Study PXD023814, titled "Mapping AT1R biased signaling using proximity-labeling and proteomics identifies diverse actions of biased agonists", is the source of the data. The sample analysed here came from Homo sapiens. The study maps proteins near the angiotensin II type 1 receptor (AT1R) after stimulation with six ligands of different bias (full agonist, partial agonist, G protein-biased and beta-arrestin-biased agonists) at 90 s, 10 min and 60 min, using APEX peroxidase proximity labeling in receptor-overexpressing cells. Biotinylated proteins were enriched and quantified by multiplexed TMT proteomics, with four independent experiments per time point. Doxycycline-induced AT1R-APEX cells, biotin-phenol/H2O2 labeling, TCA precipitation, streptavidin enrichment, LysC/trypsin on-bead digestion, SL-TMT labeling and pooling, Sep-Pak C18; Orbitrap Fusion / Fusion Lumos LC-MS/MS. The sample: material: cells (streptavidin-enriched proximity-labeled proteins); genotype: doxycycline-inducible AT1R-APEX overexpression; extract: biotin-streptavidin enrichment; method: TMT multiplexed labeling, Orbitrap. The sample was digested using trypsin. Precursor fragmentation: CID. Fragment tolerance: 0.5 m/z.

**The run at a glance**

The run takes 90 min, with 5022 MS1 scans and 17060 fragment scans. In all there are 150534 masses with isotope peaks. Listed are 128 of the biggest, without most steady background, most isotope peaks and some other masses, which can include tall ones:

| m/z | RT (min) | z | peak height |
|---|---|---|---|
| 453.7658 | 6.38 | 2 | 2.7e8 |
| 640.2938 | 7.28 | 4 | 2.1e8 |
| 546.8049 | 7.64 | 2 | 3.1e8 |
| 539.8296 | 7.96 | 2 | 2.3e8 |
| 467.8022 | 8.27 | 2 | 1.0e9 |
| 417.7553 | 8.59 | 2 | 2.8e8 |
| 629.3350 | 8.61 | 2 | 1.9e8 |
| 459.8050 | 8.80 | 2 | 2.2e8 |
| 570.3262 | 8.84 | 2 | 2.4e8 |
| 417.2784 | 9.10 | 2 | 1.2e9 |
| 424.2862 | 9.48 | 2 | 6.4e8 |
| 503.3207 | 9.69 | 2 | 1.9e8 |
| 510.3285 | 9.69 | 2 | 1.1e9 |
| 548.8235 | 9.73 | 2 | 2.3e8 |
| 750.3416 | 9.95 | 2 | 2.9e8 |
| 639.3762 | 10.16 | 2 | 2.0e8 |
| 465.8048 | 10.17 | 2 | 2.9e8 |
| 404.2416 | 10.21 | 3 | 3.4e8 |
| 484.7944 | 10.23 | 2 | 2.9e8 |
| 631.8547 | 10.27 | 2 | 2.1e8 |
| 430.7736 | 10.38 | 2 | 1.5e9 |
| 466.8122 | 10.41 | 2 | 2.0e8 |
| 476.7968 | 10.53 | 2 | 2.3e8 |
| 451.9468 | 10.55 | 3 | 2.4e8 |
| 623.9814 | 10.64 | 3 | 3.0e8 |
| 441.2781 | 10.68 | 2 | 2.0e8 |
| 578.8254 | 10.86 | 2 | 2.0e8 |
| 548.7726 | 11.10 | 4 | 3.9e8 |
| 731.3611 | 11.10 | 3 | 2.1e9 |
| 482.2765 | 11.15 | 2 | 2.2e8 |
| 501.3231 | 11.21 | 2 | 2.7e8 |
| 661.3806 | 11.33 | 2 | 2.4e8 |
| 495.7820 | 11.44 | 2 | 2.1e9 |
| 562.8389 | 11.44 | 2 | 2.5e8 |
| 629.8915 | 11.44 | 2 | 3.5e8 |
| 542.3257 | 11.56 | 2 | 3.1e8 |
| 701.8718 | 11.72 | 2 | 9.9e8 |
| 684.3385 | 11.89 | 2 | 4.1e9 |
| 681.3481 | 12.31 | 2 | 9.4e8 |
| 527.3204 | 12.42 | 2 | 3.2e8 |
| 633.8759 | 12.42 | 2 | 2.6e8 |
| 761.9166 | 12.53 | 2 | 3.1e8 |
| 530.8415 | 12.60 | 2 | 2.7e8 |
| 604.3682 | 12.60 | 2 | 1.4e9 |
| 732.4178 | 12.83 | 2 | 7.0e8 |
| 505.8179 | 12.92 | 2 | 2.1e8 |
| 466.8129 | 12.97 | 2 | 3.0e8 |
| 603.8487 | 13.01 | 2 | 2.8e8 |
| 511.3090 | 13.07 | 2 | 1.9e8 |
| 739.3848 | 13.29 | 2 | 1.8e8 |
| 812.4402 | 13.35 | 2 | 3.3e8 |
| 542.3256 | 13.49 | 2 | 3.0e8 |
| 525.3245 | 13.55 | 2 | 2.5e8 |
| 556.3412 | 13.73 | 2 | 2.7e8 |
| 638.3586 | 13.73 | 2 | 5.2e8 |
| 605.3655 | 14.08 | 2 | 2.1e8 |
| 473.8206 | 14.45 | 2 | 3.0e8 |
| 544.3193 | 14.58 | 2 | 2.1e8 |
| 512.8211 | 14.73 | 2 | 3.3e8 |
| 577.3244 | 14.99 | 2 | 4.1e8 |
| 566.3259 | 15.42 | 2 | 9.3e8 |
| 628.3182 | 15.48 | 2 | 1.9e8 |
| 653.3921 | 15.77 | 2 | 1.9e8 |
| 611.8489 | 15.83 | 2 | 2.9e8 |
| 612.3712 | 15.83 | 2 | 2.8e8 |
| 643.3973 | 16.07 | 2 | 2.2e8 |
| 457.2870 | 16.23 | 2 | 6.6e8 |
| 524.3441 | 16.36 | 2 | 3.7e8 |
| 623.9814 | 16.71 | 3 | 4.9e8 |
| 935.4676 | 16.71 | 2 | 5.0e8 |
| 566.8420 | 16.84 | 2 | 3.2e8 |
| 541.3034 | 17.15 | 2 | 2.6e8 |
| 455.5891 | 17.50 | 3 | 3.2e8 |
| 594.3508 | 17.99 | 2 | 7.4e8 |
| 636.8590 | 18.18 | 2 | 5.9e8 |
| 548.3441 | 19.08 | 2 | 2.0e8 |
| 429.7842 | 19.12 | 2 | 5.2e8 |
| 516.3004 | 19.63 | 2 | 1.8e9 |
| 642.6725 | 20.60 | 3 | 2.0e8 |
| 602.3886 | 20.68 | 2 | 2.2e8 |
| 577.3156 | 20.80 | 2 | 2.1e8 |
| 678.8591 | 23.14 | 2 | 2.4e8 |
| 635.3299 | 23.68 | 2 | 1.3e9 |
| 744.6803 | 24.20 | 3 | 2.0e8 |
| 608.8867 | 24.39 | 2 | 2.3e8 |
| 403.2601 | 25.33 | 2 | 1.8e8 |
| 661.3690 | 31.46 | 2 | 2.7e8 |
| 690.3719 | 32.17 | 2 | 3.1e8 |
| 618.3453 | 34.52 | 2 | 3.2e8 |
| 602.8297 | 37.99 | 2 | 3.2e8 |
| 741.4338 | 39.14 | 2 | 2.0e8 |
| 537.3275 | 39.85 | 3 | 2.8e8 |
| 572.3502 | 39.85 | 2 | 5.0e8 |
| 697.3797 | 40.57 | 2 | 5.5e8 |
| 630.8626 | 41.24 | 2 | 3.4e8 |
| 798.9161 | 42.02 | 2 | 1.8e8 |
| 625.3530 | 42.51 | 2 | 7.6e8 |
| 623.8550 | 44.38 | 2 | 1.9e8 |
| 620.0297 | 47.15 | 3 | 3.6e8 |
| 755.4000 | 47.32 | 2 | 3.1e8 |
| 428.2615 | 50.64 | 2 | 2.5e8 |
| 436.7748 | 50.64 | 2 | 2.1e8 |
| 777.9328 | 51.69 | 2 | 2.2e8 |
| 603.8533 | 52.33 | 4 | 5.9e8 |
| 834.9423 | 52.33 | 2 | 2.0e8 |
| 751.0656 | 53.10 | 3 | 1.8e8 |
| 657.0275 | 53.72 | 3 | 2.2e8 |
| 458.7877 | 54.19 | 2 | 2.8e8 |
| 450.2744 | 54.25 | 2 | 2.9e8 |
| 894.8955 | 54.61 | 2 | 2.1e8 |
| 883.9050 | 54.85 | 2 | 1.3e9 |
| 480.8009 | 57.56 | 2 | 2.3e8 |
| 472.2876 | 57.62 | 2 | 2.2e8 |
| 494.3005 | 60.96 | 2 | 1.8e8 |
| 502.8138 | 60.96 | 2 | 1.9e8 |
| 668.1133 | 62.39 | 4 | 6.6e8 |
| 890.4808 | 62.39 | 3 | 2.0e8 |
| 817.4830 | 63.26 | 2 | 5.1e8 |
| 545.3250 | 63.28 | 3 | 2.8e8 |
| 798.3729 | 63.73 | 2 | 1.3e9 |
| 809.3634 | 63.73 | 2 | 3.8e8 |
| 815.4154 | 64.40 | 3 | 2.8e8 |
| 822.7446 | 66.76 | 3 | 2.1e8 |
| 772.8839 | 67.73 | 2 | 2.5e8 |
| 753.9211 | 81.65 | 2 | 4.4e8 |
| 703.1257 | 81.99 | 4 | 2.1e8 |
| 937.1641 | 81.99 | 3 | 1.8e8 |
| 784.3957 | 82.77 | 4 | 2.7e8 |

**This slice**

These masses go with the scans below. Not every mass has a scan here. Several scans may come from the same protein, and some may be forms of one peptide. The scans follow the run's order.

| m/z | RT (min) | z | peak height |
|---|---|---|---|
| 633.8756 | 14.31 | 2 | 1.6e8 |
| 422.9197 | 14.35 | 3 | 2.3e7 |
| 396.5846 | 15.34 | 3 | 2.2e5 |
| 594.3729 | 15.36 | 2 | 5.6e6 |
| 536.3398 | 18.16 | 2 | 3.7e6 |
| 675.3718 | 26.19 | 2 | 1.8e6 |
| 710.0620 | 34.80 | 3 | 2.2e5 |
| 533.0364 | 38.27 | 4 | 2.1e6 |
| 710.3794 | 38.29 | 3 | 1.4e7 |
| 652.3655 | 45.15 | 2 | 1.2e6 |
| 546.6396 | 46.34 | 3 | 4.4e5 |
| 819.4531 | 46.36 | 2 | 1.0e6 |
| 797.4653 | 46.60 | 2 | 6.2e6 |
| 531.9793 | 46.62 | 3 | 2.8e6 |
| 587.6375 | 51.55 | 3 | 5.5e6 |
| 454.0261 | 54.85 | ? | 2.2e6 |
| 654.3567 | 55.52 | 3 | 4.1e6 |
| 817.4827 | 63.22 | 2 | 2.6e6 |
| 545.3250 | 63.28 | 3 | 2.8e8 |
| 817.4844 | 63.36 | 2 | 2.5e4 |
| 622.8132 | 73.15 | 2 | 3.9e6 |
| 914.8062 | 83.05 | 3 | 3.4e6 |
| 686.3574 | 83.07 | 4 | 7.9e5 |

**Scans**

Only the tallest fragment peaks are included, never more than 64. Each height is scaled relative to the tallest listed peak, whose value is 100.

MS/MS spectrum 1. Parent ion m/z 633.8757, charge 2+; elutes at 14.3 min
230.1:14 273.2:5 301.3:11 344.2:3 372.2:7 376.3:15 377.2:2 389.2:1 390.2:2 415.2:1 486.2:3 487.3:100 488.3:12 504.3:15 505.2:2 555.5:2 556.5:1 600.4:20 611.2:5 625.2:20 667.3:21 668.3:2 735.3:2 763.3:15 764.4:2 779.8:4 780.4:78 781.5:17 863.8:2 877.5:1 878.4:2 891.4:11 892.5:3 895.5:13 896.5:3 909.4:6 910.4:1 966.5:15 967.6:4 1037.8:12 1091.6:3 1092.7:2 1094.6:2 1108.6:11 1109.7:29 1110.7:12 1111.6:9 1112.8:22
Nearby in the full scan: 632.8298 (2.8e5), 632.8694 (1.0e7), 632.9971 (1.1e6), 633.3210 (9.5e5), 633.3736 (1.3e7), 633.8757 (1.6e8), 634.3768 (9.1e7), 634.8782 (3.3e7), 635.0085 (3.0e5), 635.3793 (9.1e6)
Peak assignments: y1 = 376.3, y2 = 504.3, y3 = 667.3, y4 = 780.4, y5 = 895.5, y6 = 966.5, b1 = 301.3, b2 = 372.2, b3 = 487.3, b4 = 600.4, b5 = 763.3, b6 = 891.4, y2-H2O = 486.2, y5-H2O = 877.5, a1 = 273.2, a2 = 344.2, y1 isotope = 377.2, b3 isotope = 488.3, y2 isotope = 505.2, y3 isotope = 668.3, b5 isotope = 764.4, y4 isotope = 781.5, b6 isotope = 892.5, y5 isotope = 896.5, y6 isotope = 967.6
Leading candidate: [TMT6plex]-AADLYQK[TMT6plex]
Probability correct: 40%
Alternative assignments: [TMT6plex]-ADALYQK[TMT6plex] [35%]

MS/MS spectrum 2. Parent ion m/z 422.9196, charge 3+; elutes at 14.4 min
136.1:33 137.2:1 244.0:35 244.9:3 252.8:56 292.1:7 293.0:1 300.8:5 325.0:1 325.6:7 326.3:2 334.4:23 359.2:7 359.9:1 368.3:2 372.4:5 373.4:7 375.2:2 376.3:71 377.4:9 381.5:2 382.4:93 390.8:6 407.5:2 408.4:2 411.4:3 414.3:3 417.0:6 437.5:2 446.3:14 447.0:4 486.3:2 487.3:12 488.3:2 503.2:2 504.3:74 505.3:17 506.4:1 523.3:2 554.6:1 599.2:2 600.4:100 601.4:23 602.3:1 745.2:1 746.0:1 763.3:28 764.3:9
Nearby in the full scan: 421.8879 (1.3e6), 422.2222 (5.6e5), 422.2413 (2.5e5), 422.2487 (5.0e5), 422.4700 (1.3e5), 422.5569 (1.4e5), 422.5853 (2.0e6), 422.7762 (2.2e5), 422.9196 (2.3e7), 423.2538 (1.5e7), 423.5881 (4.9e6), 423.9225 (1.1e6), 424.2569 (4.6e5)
Peak assignments: y1 = 376.3, y2 = 504.3, y2++ = 252.8, y3++ = 334.4, y4++ = 390.8, b3 = 487.3, b4 = 600.4, b4++ = 300.8, b5 = 763.3, b5++ = 382.4, b6++ = 446.3, y1-NH3 = 359.2, b5-H2O++ = 373.4, precursor-H2O+++ = 417.0, immonium Y = 136.1, y1 isotope = 377.4, b3 isotope = 488.3, y2 isotope = 505.3, b4 isotope = 601.4, b5 isotope = 764.3
Leading candidate: [TMT6plex]-ADALYQK[TMT6plex]
Probability correct: 99%
Alternative assignments: n/a
Protein: Nitric oxide-associated protein 1 (NOA1, Q8NC60)

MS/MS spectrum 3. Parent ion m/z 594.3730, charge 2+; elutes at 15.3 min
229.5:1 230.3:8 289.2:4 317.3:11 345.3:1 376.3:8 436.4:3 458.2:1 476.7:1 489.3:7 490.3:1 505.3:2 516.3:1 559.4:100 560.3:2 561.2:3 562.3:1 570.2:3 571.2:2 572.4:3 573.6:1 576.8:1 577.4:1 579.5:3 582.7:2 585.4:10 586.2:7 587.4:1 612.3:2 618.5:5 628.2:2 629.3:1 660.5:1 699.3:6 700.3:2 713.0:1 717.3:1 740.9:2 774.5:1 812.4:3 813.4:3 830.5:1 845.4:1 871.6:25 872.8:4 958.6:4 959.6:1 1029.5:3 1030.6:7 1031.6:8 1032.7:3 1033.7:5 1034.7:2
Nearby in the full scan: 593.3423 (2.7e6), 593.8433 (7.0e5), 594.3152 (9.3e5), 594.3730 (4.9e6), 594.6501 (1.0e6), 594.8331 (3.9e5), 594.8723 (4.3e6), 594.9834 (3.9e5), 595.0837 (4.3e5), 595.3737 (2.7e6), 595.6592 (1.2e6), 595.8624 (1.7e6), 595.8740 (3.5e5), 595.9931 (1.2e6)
Peak assignments: y1 = 376.3, y2 = 489.3, y3 = 618.5, y6 = 871.6, y6++ = 436.4, b1 = 317.3, b4 = 570.2, b5 = 699.3, b6 = 812.4, a1 = 289.2, precursor-H2O++ = 585.4, y2 isotope = 490.3, b5 isotope = 700.3
Leading candidate: [TMT6plex]-SPGVEIK[TMT6plex]
Probability correct: 99%
Alternative assignments: n/a
Protein: BTB/POZ domain-containing protein KCTD3 (KCTD3, Q9Y597)

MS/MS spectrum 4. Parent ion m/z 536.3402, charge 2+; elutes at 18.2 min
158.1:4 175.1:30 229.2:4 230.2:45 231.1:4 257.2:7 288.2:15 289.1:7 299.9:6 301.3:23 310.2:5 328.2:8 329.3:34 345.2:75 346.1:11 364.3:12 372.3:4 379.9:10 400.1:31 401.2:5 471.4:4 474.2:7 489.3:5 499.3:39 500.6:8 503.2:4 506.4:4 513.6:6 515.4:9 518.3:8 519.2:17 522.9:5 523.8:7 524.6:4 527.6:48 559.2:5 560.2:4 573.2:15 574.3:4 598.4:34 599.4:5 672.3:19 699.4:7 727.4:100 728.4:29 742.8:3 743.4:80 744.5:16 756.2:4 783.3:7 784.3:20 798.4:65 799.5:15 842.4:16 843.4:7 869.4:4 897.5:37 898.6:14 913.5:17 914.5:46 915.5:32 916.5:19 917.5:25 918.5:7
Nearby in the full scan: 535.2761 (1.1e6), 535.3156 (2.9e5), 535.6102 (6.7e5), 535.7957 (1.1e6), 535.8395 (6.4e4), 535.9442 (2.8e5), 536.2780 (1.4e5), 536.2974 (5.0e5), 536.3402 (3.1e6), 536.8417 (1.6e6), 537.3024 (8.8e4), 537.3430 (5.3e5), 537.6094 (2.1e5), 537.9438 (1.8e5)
Peak assignments: y1 = 175.1, y3 = 345.2, y4 = 474.2, y5 = 573.2, y6 = 672.3, y7 = 743.4, b1 = 329.3, b2 = 400.1, b3 = 499.3, b4 = 598.4, b5 = 727.4, b6 = 798.4, b7 = 897.5, y1-NH3 = 158.1, y2-NH3 = 257.2, y3-NH3 = 328.2, a1 = 301.3, a3 = 471.4, a5 = 699.4, precursor-H2O++ = 527.6, b2 isotope = 401.2, y5 isotope = 574.3, b4 isotope = 599.4, b5 isotope = 728.4, y7 isotope = 744.5, b6 isotope = 799.5, b7 isotope = 898.6
Leading candidate: [TMT6plex]-VAVVEAVR
Probability correct: 99%
Alternative assignments: n/a
Protein: Biotin--protein ligase (HLCS, P50747)

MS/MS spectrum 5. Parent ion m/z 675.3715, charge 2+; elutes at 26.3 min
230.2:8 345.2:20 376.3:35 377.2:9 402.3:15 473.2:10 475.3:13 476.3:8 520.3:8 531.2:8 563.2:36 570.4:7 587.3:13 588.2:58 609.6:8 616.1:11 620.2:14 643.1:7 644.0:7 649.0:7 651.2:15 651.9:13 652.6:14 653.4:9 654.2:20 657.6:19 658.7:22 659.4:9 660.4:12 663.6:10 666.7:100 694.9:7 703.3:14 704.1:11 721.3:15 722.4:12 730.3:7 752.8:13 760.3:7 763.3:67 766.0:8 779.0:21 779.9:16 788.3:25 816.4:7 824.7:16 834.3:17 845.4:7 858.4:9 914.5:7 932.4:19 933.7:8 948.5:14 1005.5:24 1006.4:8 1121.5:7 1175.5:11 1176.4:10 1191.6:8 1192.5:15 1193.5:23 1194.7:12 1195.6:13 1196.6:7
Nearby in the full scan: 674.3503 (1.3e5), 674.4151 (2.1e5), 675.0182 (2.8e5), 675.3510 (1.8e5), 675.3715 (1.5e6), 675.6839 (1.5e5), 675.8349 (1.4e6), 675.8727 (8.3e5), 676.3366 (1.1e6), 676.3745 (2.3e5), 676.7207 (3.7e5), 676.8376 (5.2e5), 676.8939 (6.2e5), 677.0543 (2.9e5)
Peak assignments: y3 = 402.3, y6 = 730.3, y7 = 858.4, y8 = 1005.5, b1 = 345.2, b3 = 620.2, b4 = 721.3, b5 = 834.3, b6 = 948.5, b8 = 1175.5, b4-H2O = 703.3, b5-H2O = 816.4, precursor-H2O++ = 666.7, y8 isotope = 1006.4, b8 isotope = 1176.4
Leading candidate: [TMT6plex]-DFQTINLNR
Probability correct: 99%
Alternative assignments: n/a
Protein: BTB/POZ domain-containing protein KCTD3 (KCTD3, Q9Y597)

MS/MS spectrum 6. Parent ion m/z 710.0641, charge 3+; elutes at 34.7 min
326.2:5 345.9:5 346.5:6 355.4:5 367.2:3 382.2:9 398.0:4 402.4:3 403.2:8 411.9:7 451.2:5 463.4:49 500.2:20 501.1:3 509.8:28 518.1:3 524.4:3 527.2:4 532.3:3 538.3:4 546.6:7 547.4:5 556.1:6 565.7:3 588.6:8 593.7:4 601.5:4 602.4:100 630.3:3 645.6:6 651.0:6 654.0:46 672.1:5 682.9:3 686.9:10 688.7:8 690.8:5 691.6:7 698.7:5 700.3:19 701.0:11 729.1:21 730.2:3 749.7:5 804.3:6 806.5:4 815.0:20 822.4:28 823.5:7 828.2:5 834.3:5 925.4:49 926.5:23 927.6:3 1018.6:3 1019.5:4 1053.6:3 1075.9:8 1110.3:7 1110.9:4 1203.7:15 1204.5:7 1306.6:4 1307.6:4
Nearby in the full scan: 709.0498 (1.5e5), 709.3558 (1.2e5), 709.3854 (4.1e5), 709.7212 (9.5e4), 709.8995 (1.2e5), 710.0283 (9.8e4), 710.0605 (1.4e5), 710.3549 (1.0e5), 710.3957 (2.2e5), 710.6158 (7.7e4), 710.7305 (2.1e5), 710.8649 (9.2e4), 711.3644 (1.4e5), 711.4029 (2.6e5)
Peak assignments: y3 = 403.2, y4 = 500.2, y9 = 925.4, y9++ = 463.4, y10 = 1053.6, y10++ = 527.2, y13 = 1306.6, y13++ = 654.0, b1 = 367.2, b6 = 822.4, b8 = 1018.6, b8++ = 509.8, b9++ = 538.3, b10 = 1203.7, b10++ = 602.4, b11++ = 651.0, b12++ = 700.3, b13++ = 729.1, b15++ = 815.0, y4 isotope = 501.1, b6 isotope = 823.5, y9 isotope = 926.5, b10 isotope = 1204.5, y13 isotope = 1307.6
Leading candidate: [TMT6plex]-HLGATLPVGQPVGGDPEVR
Probability correct: 99%
Alternative assignments: n/a
Protein: SHC-transforming protein 1 (SHC1, P29353)

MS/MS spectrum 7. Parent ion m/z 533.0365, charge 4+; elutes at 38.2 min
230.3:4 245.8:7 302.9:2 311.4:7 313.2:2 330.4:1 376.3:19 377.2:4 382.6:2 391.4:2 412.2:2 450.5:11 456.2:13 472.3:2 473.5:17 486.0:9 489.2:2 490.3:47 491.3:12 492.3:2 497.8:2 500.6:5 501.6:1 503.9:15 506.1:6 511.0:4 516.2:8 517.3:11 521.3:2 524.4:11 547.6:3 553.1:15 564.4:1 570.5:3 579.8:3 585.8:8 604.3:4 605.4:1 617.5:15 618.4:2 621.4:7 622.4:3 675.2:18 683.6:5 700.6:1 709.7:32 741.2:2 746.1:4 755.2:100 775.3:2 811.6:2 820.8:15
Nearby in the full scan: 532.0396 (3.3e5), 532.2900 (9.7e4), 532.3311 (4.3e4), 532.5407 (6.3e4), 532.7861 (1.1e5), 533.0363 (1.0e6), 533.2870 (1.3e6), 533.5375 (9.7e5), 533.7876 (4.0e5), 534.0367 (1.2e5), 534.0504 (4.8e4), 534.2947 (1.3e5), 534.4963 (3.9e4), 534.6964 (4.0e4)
Peak assignments: y1 = 376.3, y2 = 490.3, y2++ = 245.8, y3 = 621.4, b7++ = 517.3, b8++ = 553.1, b9++ = 617.5, b10++ = 675.2, b11++ = 755.2, b12++ = 820.8, y1 isotope = 377.2, y2 isotope = 491.3, y3 isotope = 622.4
Leading candidate: [TMT6plex]-QVVHLNLAEDC[Carbamidomethyl]MNK[TMT6plex]
Probability correct: 99%
Alternative assignments: n/a
Protein: Syntaxin-binding protein 3 (STXBP3, O00186)

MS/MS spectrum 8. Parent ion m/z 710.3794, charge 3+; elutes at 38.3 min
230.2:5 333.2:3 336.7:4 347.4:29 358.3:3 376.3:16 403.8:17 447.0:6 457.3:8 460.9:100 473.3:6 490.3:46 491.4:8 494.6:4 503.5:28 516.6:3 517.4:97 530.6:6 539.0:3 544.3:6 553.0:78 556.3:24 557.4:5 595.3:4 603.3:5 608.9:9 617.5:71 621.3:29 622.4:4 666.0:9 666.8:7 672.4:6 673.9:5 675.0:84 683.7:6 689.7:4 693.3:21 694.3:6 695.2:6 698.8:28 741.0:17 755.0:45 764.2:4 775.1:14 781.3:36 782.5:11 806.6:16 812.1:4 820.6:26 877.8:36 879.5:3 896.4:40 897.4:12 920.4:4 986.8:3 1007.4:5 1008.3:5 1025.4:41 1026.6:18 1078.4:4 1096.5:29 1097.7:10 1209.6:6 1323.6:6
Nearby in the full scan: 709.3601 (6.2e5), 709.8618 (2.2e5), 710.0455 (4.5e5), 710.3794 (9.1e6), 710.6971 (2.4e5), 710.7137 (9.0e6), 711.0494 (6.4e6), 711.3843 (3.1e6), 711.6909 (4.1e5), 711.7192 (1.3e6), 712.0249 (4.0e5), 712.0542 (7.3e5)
The same neutral mass as scan 7, at another charge and at about the same time. Shared peaks include scan 7's b8++, b9++, b10++, b11++, b12++, y1, y2 and y3.
Peak assignments: y1 = 376.3, y2 = 490.3, y3 = 621.3, y4 = 781.3, y5 = 896.4, y6 = 1025.4, y7 = 1096.5, y8 = 1209.6, y9 = 1323.6, b2 = 457.3, b3 = 556.3, b4 = 693.3, b4++ = 347.4, b5 = 806.6, b5++ = 403.8, b6 = 920.4, b6++ = 460.9, b7++ = 517.4, b8++ = 553.0, b9++ = 617.5, b10++ = 675.0, b11++ = 755.0, b12++ = 820.6, b13++ = 877.8, y2-NH3 = 473.3, y3-H2O = 603.3, y5-NH3 = 879.5, y6-H2O = 1007.4, y6-NH3 = 1008.3, b10-H2O++ = 666.0, y2 isotope = 491.4, b3 isotope = 557.4, y3 isotope = 622.4, b4 isotope = 694.3, y4 isotope = 782.5, y5 isotope = 897.4, y6 isotope = 1026.6, y7 isotope = 1097.7
Leading candidate: [TMT6plex]-QVVHLNLAEDC[Carbamidomethyl]MNK[TMT6plex]
Probability correct: 99%
Alternative assignments: n/a
Protein: Syntaxin-binding protein 3 (STXBP3, O00186)

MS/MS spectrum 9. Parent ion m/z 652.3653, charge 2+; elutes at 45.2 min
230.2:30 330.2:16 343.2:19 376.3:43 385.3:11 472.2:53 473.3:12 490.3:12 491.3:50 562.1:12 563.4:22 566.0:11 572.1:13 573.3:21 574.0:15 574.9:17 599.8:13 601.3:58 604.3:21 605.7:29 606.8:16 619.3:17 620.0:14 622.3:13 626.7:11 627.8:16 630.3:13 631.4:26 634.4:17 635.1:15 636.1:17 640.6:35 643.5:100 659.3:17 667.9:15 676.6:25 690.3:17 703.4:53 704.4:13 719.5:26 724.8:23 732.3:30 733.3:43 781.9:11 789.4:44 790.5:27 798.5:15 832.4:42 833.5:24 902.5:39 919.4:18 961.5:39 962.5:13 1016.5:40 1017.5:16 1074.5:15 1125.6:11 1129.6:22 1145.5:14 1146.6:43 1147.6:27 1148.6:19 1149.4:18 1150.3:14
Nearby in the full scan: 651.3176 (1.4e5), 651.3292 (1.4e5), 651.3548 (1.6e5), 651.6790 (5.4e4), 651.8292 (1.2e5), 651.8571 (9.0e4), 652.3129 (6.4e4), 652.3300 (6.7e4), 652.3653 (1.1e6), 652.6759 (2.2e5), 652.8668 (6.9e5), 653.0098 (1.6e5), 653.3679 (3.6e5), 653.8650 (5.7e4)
Peak assignments: y6 = 703.4, y7 = 832.4, y8 = 961.5, b1 = 343.2, b2 = 472.2, b3 = 601.3, b4 = 732.3, b5 = 789.4, b6 = 902.5, b7 = 1016.5, b8 = 1129.6, a3 = 573.3, precursor-H2O++ = 643.5, b2 isotope = 473.3, y6 isotope = 704.4, b5 isotope = 790.5, y7 isotope = 833.5, y8 isotope = 962.5, b7 isotope = 1017.5
Leading candidate: [TMT6plex]-LEEMGLNLR
Probability correct: 99%
Alternative assignments: n/a
Protein: Rab11 family-interacting protein 1 (RAB11FIP1, Q6WKZ4)

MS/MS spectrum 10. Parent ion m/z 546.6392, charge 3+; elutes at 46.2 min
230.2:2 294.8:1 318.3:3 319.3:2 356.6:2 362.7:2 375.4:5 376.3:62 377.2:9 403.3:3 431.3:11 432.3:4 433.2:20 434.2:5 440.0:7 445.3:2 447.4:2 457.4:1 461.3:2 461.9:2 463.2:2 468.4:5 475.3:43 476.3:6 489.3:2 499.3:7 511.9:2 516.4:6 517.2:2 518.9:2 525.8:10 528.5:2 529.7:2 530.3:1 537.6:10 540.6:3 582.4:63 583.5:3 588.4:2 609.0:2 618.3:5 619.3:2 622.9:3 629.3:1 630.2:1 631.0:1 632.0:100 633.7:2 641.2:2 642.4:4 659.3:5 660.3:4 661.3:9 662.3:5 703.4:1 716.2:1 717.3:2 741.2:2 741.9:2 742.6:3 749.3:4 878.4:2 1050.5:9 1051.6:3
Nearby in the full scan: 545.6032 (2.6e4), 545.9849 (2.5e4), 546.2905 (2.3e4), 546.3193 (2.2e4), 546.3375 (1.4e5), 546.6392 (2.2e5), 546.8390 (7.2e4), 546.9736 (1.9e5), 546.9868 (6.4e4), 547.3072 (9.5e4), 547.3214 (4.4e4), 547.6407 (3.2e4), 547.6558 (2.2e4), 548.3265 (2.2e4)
Peak assignments: y1 = 376.3, y2 = 475.3, y10++ = 661.3, b4 = 618.3, b5 = 749.3, b6 = 878.4, b7++ = 468.4, b8 = 1050.5, b8++ = 525.8, b9++ = 582.4, b10++ = 632.0, y1 isotope = 377.2, y2 isotope = 476.3, b4 isotope = 619.3, b8 isotope = 1051.6
Leading candidate: [TMT6plex]-SMAVMEGDLVK[TMT6plex]
Probability correct: 99%
Alternative assignments: n/a
Protein: Rho GTPase-activating protein 17 (ARHGAP17, Q68EM7)

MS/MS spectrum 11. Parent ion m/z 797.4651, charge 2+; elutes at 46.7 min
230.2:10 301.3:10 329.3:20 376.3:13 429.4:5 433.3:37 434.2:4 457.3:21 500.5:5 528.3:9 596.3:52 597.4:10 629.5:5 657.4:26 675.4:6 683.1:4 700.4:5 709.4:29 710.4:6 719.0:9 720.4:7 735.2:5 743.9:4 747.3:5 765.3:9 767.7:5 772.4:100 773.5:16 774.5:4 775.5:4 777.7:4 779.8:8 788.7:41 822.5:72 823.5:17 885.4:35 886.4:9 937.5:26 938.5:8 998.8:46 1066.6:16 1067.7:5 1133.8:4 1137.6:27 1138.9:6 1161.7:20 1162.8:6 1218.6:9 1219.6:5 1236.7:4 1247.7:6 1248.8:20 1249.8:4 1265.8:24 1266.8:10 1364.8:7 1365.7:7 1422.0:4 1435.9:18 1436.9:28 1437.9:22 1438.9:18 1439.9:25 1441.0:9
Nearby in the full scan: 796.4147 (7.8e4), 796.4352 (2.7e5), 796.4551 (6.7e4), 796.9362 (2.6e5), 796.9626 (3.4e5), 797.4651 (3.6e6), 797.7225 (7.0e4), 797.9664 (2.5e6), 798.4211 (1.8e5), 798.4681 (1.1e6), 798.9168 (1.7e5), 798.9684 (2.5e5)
Peak assignments: y1 = 376.3, y2 = 433.3, y3 = 596.3, y4 = 709.4, y5 = 822.5, y6 = 937.5, y7 = 1066.6, y8 = 1137.6, y9 = 1265.8, b1 = 329.3, b2 = 457.3, b3 = 528.3, b4 = 657.4, b5 = 772.4, b6 = 885.4, b7 = 998.8, b8 = 1161.7, b9 = 1218.6, y9-H2O = 1247.7, y9-NH3 = 1248.8, a1 = 301.3, a2 = 429.4, a3 = 500.5, a4 = 629.5, a8 = 1133.8, precursor-H2O++ = 788.7, y2 isotope = 434.2, y3 isotope = 597.4, y4 isotope = 710.4, b5 isotope = 773.5, y5 isotope = 823.5, b6 isotope = 886.4, y6 isotope = 938.5, y7 isotope = 1067.7, b8 isotope = 1162.8, b9 isotope = 1219.6, y9-NH3 isotope = 1249.8, y9 isotope = 1266.8
Leading candidate: [TMT6plex]-VQAEDLLYGK[TMT6plex]
Probability correct: 99%
Alternative assignments: n/a
Protein: Phosphatidylinositol 3-kinase regulatory subunit gamma (PIK3R3, Q92569)

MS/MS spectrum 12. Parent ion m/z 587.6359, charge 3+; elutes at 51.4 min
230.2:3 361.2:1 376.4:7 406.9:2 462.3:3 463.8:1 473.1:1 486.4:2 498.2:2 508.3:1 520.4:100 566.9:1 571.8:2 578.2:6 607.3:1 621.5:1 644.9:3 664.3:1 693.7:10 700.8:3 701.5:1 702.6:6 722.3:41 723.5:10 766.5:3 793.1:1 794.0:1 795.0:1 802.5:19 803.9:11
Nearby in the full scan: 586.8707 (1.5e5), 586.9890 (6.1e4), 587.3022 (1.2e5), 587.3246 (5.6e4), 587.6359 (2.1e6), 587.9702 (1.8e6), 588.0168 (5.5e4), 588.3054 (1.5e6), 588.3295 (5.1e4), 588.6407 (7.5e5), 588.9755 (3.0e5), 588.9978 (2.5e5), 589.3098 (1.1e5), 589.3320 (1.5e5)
Peak assignments: y1 = 376.4, y7++ = 520.4, y10++ = 700.8, b4 = 722.3, b10++ = 693.7, b4 isotope = 723.5
Leading candidate: [TMT6plex]-MFVDLNPDSDK[TMT6plex] + a sodium ion in place of a proton (+21.982 Da) (site open)
Probability correct: 90%
Alternative assignments: n/a
Protein: Guanine nucleotide-binding protein subunit alpha-11 (GNA11, P29992) (or a close relative)

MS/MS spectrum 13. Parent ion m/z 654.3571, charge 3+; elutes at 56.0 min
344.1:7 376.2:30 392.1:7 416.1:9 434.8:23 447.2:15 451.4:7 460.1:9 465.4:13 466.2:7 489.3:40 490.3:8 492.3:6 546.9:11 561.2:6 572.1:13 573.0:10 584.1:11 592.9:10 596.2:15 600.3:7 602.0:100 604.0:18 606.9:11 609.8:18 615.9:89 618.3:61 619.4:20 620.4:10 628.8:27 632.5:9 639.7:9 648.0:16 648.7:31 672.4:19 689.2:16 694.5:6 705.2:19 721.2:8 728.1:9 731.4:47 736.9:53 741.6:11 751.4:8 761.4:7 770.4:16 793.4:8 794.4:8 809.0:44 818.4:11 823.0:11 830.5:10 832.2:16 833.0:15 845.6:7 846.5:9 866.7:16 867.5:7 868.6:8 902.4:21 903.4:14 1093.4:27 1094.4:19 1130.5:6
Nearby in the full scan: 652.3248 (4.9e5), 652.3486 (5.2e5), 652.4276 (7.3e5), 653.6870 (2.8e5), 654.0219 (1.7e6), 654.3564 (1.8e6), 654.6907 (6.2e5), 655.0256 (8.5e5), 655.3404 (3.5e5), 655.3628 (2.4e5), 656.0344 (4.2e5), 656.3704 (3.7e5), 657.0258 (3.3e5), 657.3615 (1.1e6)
Peak assignments: y1 = 376.2, y2 = 489.3, y3 = 618.3, y4 = 731.4, y5++ = 434.8, y6++ = 492.3, y8++ = 628.8, b5 = 818.4, b7 = 1093.4, b8++ = 615.9, b9++ = 672.4, b10++ = 736.9, b11++ = 793.4, y3-H2O = 600.3, b8-H2O++ = 606.9, y2 isotope = 490.3, y3 isotope = 619.4, b7 isotope = 1094.4
Leading candidate: [TMT6plex]-AFQELC[Carbamidomethyl]DHLELK[TMT6plex]
Probability correct: 99%
Alternative assignments: n/a
Protein: [F-actin]-monooxygenase MICAL3 (MICAL3, Q7RTP6)

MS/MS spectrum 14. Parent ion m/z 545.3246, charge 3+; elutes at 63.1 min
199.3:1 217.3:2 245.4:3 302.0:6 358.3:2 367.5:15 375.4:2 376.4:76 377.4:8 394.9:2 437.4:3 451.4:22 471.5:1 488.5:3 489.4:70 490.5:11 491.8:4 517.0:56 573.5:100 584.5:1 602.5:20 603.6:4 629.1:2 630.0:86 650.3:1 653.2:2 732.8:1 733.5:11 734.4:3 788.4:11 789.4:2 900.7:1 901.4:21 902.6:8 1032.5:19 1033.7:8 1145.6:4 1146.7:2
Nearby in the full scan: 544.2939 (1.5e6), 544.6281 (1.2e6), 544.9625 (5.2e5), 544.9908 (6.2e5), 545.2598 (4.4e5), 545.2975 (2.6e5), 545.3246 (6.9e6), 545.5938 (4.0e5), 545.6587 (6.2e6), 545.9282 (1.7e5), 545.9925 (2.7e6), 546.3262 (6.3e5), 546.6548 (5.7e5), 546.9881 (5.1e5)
Peak assignments: y1 = 376.4, y2 = 489.4, y2++ = 245.4, b9 = 1145.6, b7-H2O++ = 451.4, b9 isotope = 1146.7
Leading candidate: [TMT6plex]-FLLGDGSPEIK[TMT6plex]
Probability correct: 95%
Alternative assignments: n/a
Protein: Isoform 5 of Immunoglobulin-like and fibronectin type III domain-containing protein 1 (IGFN1, Q86VF2-5)

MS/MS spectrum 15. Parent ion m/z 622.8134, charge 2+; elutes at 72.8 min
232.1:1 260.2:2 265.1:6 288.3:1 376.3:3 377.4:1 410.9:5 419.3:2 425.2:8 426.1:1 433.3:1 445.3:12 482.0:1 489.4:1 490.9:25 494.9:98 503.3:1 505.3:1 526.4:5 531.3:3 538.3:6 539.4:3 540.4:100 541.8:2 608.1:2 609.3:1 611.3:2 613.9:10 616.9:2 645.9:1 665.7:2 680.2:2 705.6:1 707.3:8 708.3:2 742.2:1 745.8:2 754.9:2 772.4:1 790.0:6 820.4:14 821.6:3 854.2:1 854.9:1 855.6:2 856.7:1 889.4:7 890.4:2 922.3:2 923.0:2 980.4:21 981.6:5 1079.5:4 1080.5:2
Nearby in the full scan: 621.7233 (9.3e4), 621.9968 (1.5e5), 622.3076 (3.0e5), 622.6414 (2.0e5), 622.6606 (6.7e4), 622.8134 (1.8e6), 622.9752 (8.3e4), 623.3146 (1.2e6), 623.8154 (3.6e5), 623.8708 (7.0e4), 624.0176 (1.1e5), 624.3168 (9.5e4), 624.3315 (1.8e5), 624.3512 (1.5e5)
Peak assignments: y2 = 265.1, y3 = 425.2, y4 = 538.3, b5 = 707.3, b6 = 820.4, b7 = 980.4, b8 = 1079.5, precursor-H2O++ = 613.9, y3 isotope = 426.1, y4 isotope = 539.4, b5 isotope = 708.3, b6 isotope = 821.6, b7 isotope = 981.6, b8 isotope = 1080.5
Leading candidate: [TMT6plex]-SGEGFLC[Carbamidomethyl]VF
Probability correct: 99%
Alternative assignments: n/a
Protein: Ras-related protein Ral-A (RALA, P11233)

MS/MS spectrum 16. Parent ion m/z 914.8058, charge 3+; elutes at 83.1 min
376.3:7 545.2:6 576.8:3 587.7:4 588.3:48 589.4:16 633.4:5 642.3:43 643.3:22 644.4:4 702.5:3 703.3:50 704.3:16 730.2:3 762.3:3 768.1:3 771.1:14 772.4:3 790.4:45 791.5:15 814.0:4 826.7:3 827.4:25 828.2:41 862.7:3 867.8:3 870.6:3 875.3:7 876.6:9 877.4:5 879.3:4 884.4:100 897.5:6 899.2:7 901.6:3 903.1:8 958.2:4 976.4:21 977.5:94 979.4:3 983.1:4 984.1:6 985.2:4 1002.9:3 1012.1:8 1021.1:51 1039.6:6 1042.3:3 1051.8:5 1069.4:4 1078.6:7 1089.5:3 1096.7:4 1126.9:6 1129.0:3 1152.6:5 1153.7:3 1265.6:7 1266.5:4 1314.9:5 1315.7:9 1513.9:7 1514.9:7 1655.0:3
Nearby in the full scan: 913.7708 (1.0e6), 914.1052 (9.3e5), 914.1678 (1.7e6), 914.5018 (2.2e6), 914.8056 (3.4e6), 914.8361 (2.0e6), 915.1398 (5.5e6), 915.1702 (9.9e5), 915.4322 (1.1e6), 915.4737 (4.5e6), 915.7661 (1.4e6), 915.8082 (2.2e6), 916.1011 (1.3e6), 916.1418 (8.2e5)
Peak assignments: y1 = 376.3, y3 = 588.3, y4 = 703.3, y5 = 790.4, y6 = 976.4, y7 = 1089.5, b4 = 642.3, b8 = 1039.6, b9 = 1152.6, b10 = 1265.6, b10++ = 633.4, b12++ = 771.1, b13++ = 827.4, b14++ = 884.4, y5-H2O = 772.4, y3 isotope = 589.4, b4 isotope = 643.3, y4 isotope = 704.3, y5 isotope = 791.5, b9 isotope = 1153.7, b10 isotope = 1266.5
Leading candidate: [TMT6plex]-PTDVPDQGLLC[Carbamidomethyl]DLLWSDPDK[TMT6plex]
Probability correct: 99%
Alternative assignments: n/a
Protein: Serine/threonine-protein phosphatase PP1-gamma catalytic subunit (PPP1CC, P36873) (or a close relative)

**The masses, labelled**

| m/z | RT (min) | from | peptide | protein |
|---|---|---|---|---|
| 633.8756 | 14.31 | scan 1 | [TMT6plex]-AADLYQK[TMT6plex] (only a guess) | - |
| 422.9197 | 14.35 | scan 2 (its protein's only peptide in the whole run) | [TMT6plex]-ADALYQK[TMT6plex] | NOA1 (rests on one peptide) |
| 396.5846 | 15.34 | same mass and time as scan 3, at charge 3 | [TMT6plex]-SPGVEIK[TMT6plex] | KCTD3 |
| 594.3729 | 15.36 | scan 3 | [TMT6plex]-SPGVEIK[TMT6plex] | KCTD3 |
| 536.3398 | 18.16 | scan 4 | [TMT6plex]-VAVVEAVR | HLCS |
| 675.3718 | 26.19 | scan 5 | [TMT6plex]-DFQTINLNR | KCTD3 |
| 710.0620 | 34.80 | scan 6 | [TMT6plex]-HLGATLPVGQPVGGDPEVR | SHC1 |
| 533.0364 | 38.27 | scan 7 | [TMT6plex]-QVVHLNLAEDC[Carbamidomethyl]MNK[TMT6plex] | STXBP3 |
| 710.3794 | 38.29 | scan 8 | [TMT6plex]-QVVHLNLAEDC[Carbamidomethyl]MNK[TMT6plex] | STXBP3 |
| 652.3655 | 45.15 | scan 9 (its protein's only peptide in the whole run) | [TMT6plex]-LEEMGLNLR | RAB11FIP1 (rests on one peptide) |
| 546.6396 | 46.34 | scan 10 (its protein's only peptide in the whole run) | [TMT6plex]-SMAVMEGDLVK[TMT6plex] | ARHGAP17 (rests on one peptide) |
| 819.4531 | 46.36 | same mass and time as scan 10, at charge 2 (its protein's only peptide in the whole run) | [TMT6plex]-SMAVMEGDLVK[TMT6plex] | ARHGAP17 (rests on one peptide) |
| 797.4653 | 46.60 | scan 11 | [TMT6plex]-VQAEDLLYGK[TMT6plex] | PIK3R3 |
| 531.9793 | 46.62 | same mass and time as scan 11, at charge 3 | [TMT6plex]-VQAEDLLYGK[TMT6plex] | PIK3R3 |
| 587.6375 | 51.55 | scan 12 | [TMT6plex]-MFVDLNPDSDK[TMT6plex] with a sodium ion in place of a proton (+21.982 Da); the site is not settled | GNA11 (or a close relative) |
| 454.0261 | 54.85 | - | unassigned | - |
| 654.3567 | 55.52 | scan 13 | [TMT6plex]-AFQELC[Carbamidomethyl]DHLELK[TMT6plex] | MICAL3 |
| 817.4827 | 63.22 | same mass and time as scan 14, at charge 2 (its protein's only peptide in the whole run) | [TMT6plex]-FLLGDGSPEIK[TMT6plex] | IGFN1 (rests on one peptide) |
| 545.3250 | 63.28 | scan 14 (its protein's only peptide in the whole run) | [TMT6plex]-FLLGDGSPEIK[TMT6plex] | IGFN1 (rests on one peptide) |
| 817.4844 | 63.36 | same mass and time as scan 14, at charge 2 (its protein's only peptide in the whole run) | [TMT6plex]-FLLGDGSPEIK[TMT6plex] | IGFN1 (rests on one peptide) |
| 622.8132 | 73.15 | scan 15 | [TMT6plex]-SGEGFLC[Carbamidomethyl]VF | RALA |
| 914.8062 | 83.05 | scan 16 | [TMT6plex]-PTDVPDQGLLC[Carbamidomethyl]DLLWSDPDK[TMT6plex] | PPP1CC (or a close relative) |
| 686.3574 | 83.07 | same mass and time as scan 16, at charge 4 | [TMT6plex]-PTDVPDQGLLC[Carbamidomethyl]DLLWSDPDK[TMT6plex] | PPP1CC (or a close relative) |

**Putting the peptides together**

- Scans 3 and 5: 2 peptides of BTB/POZ domain-containing protein KCTD3 (KCTD3, Q9Y597). These scans cover residues 670-678 and 711-717 of its 815 residues.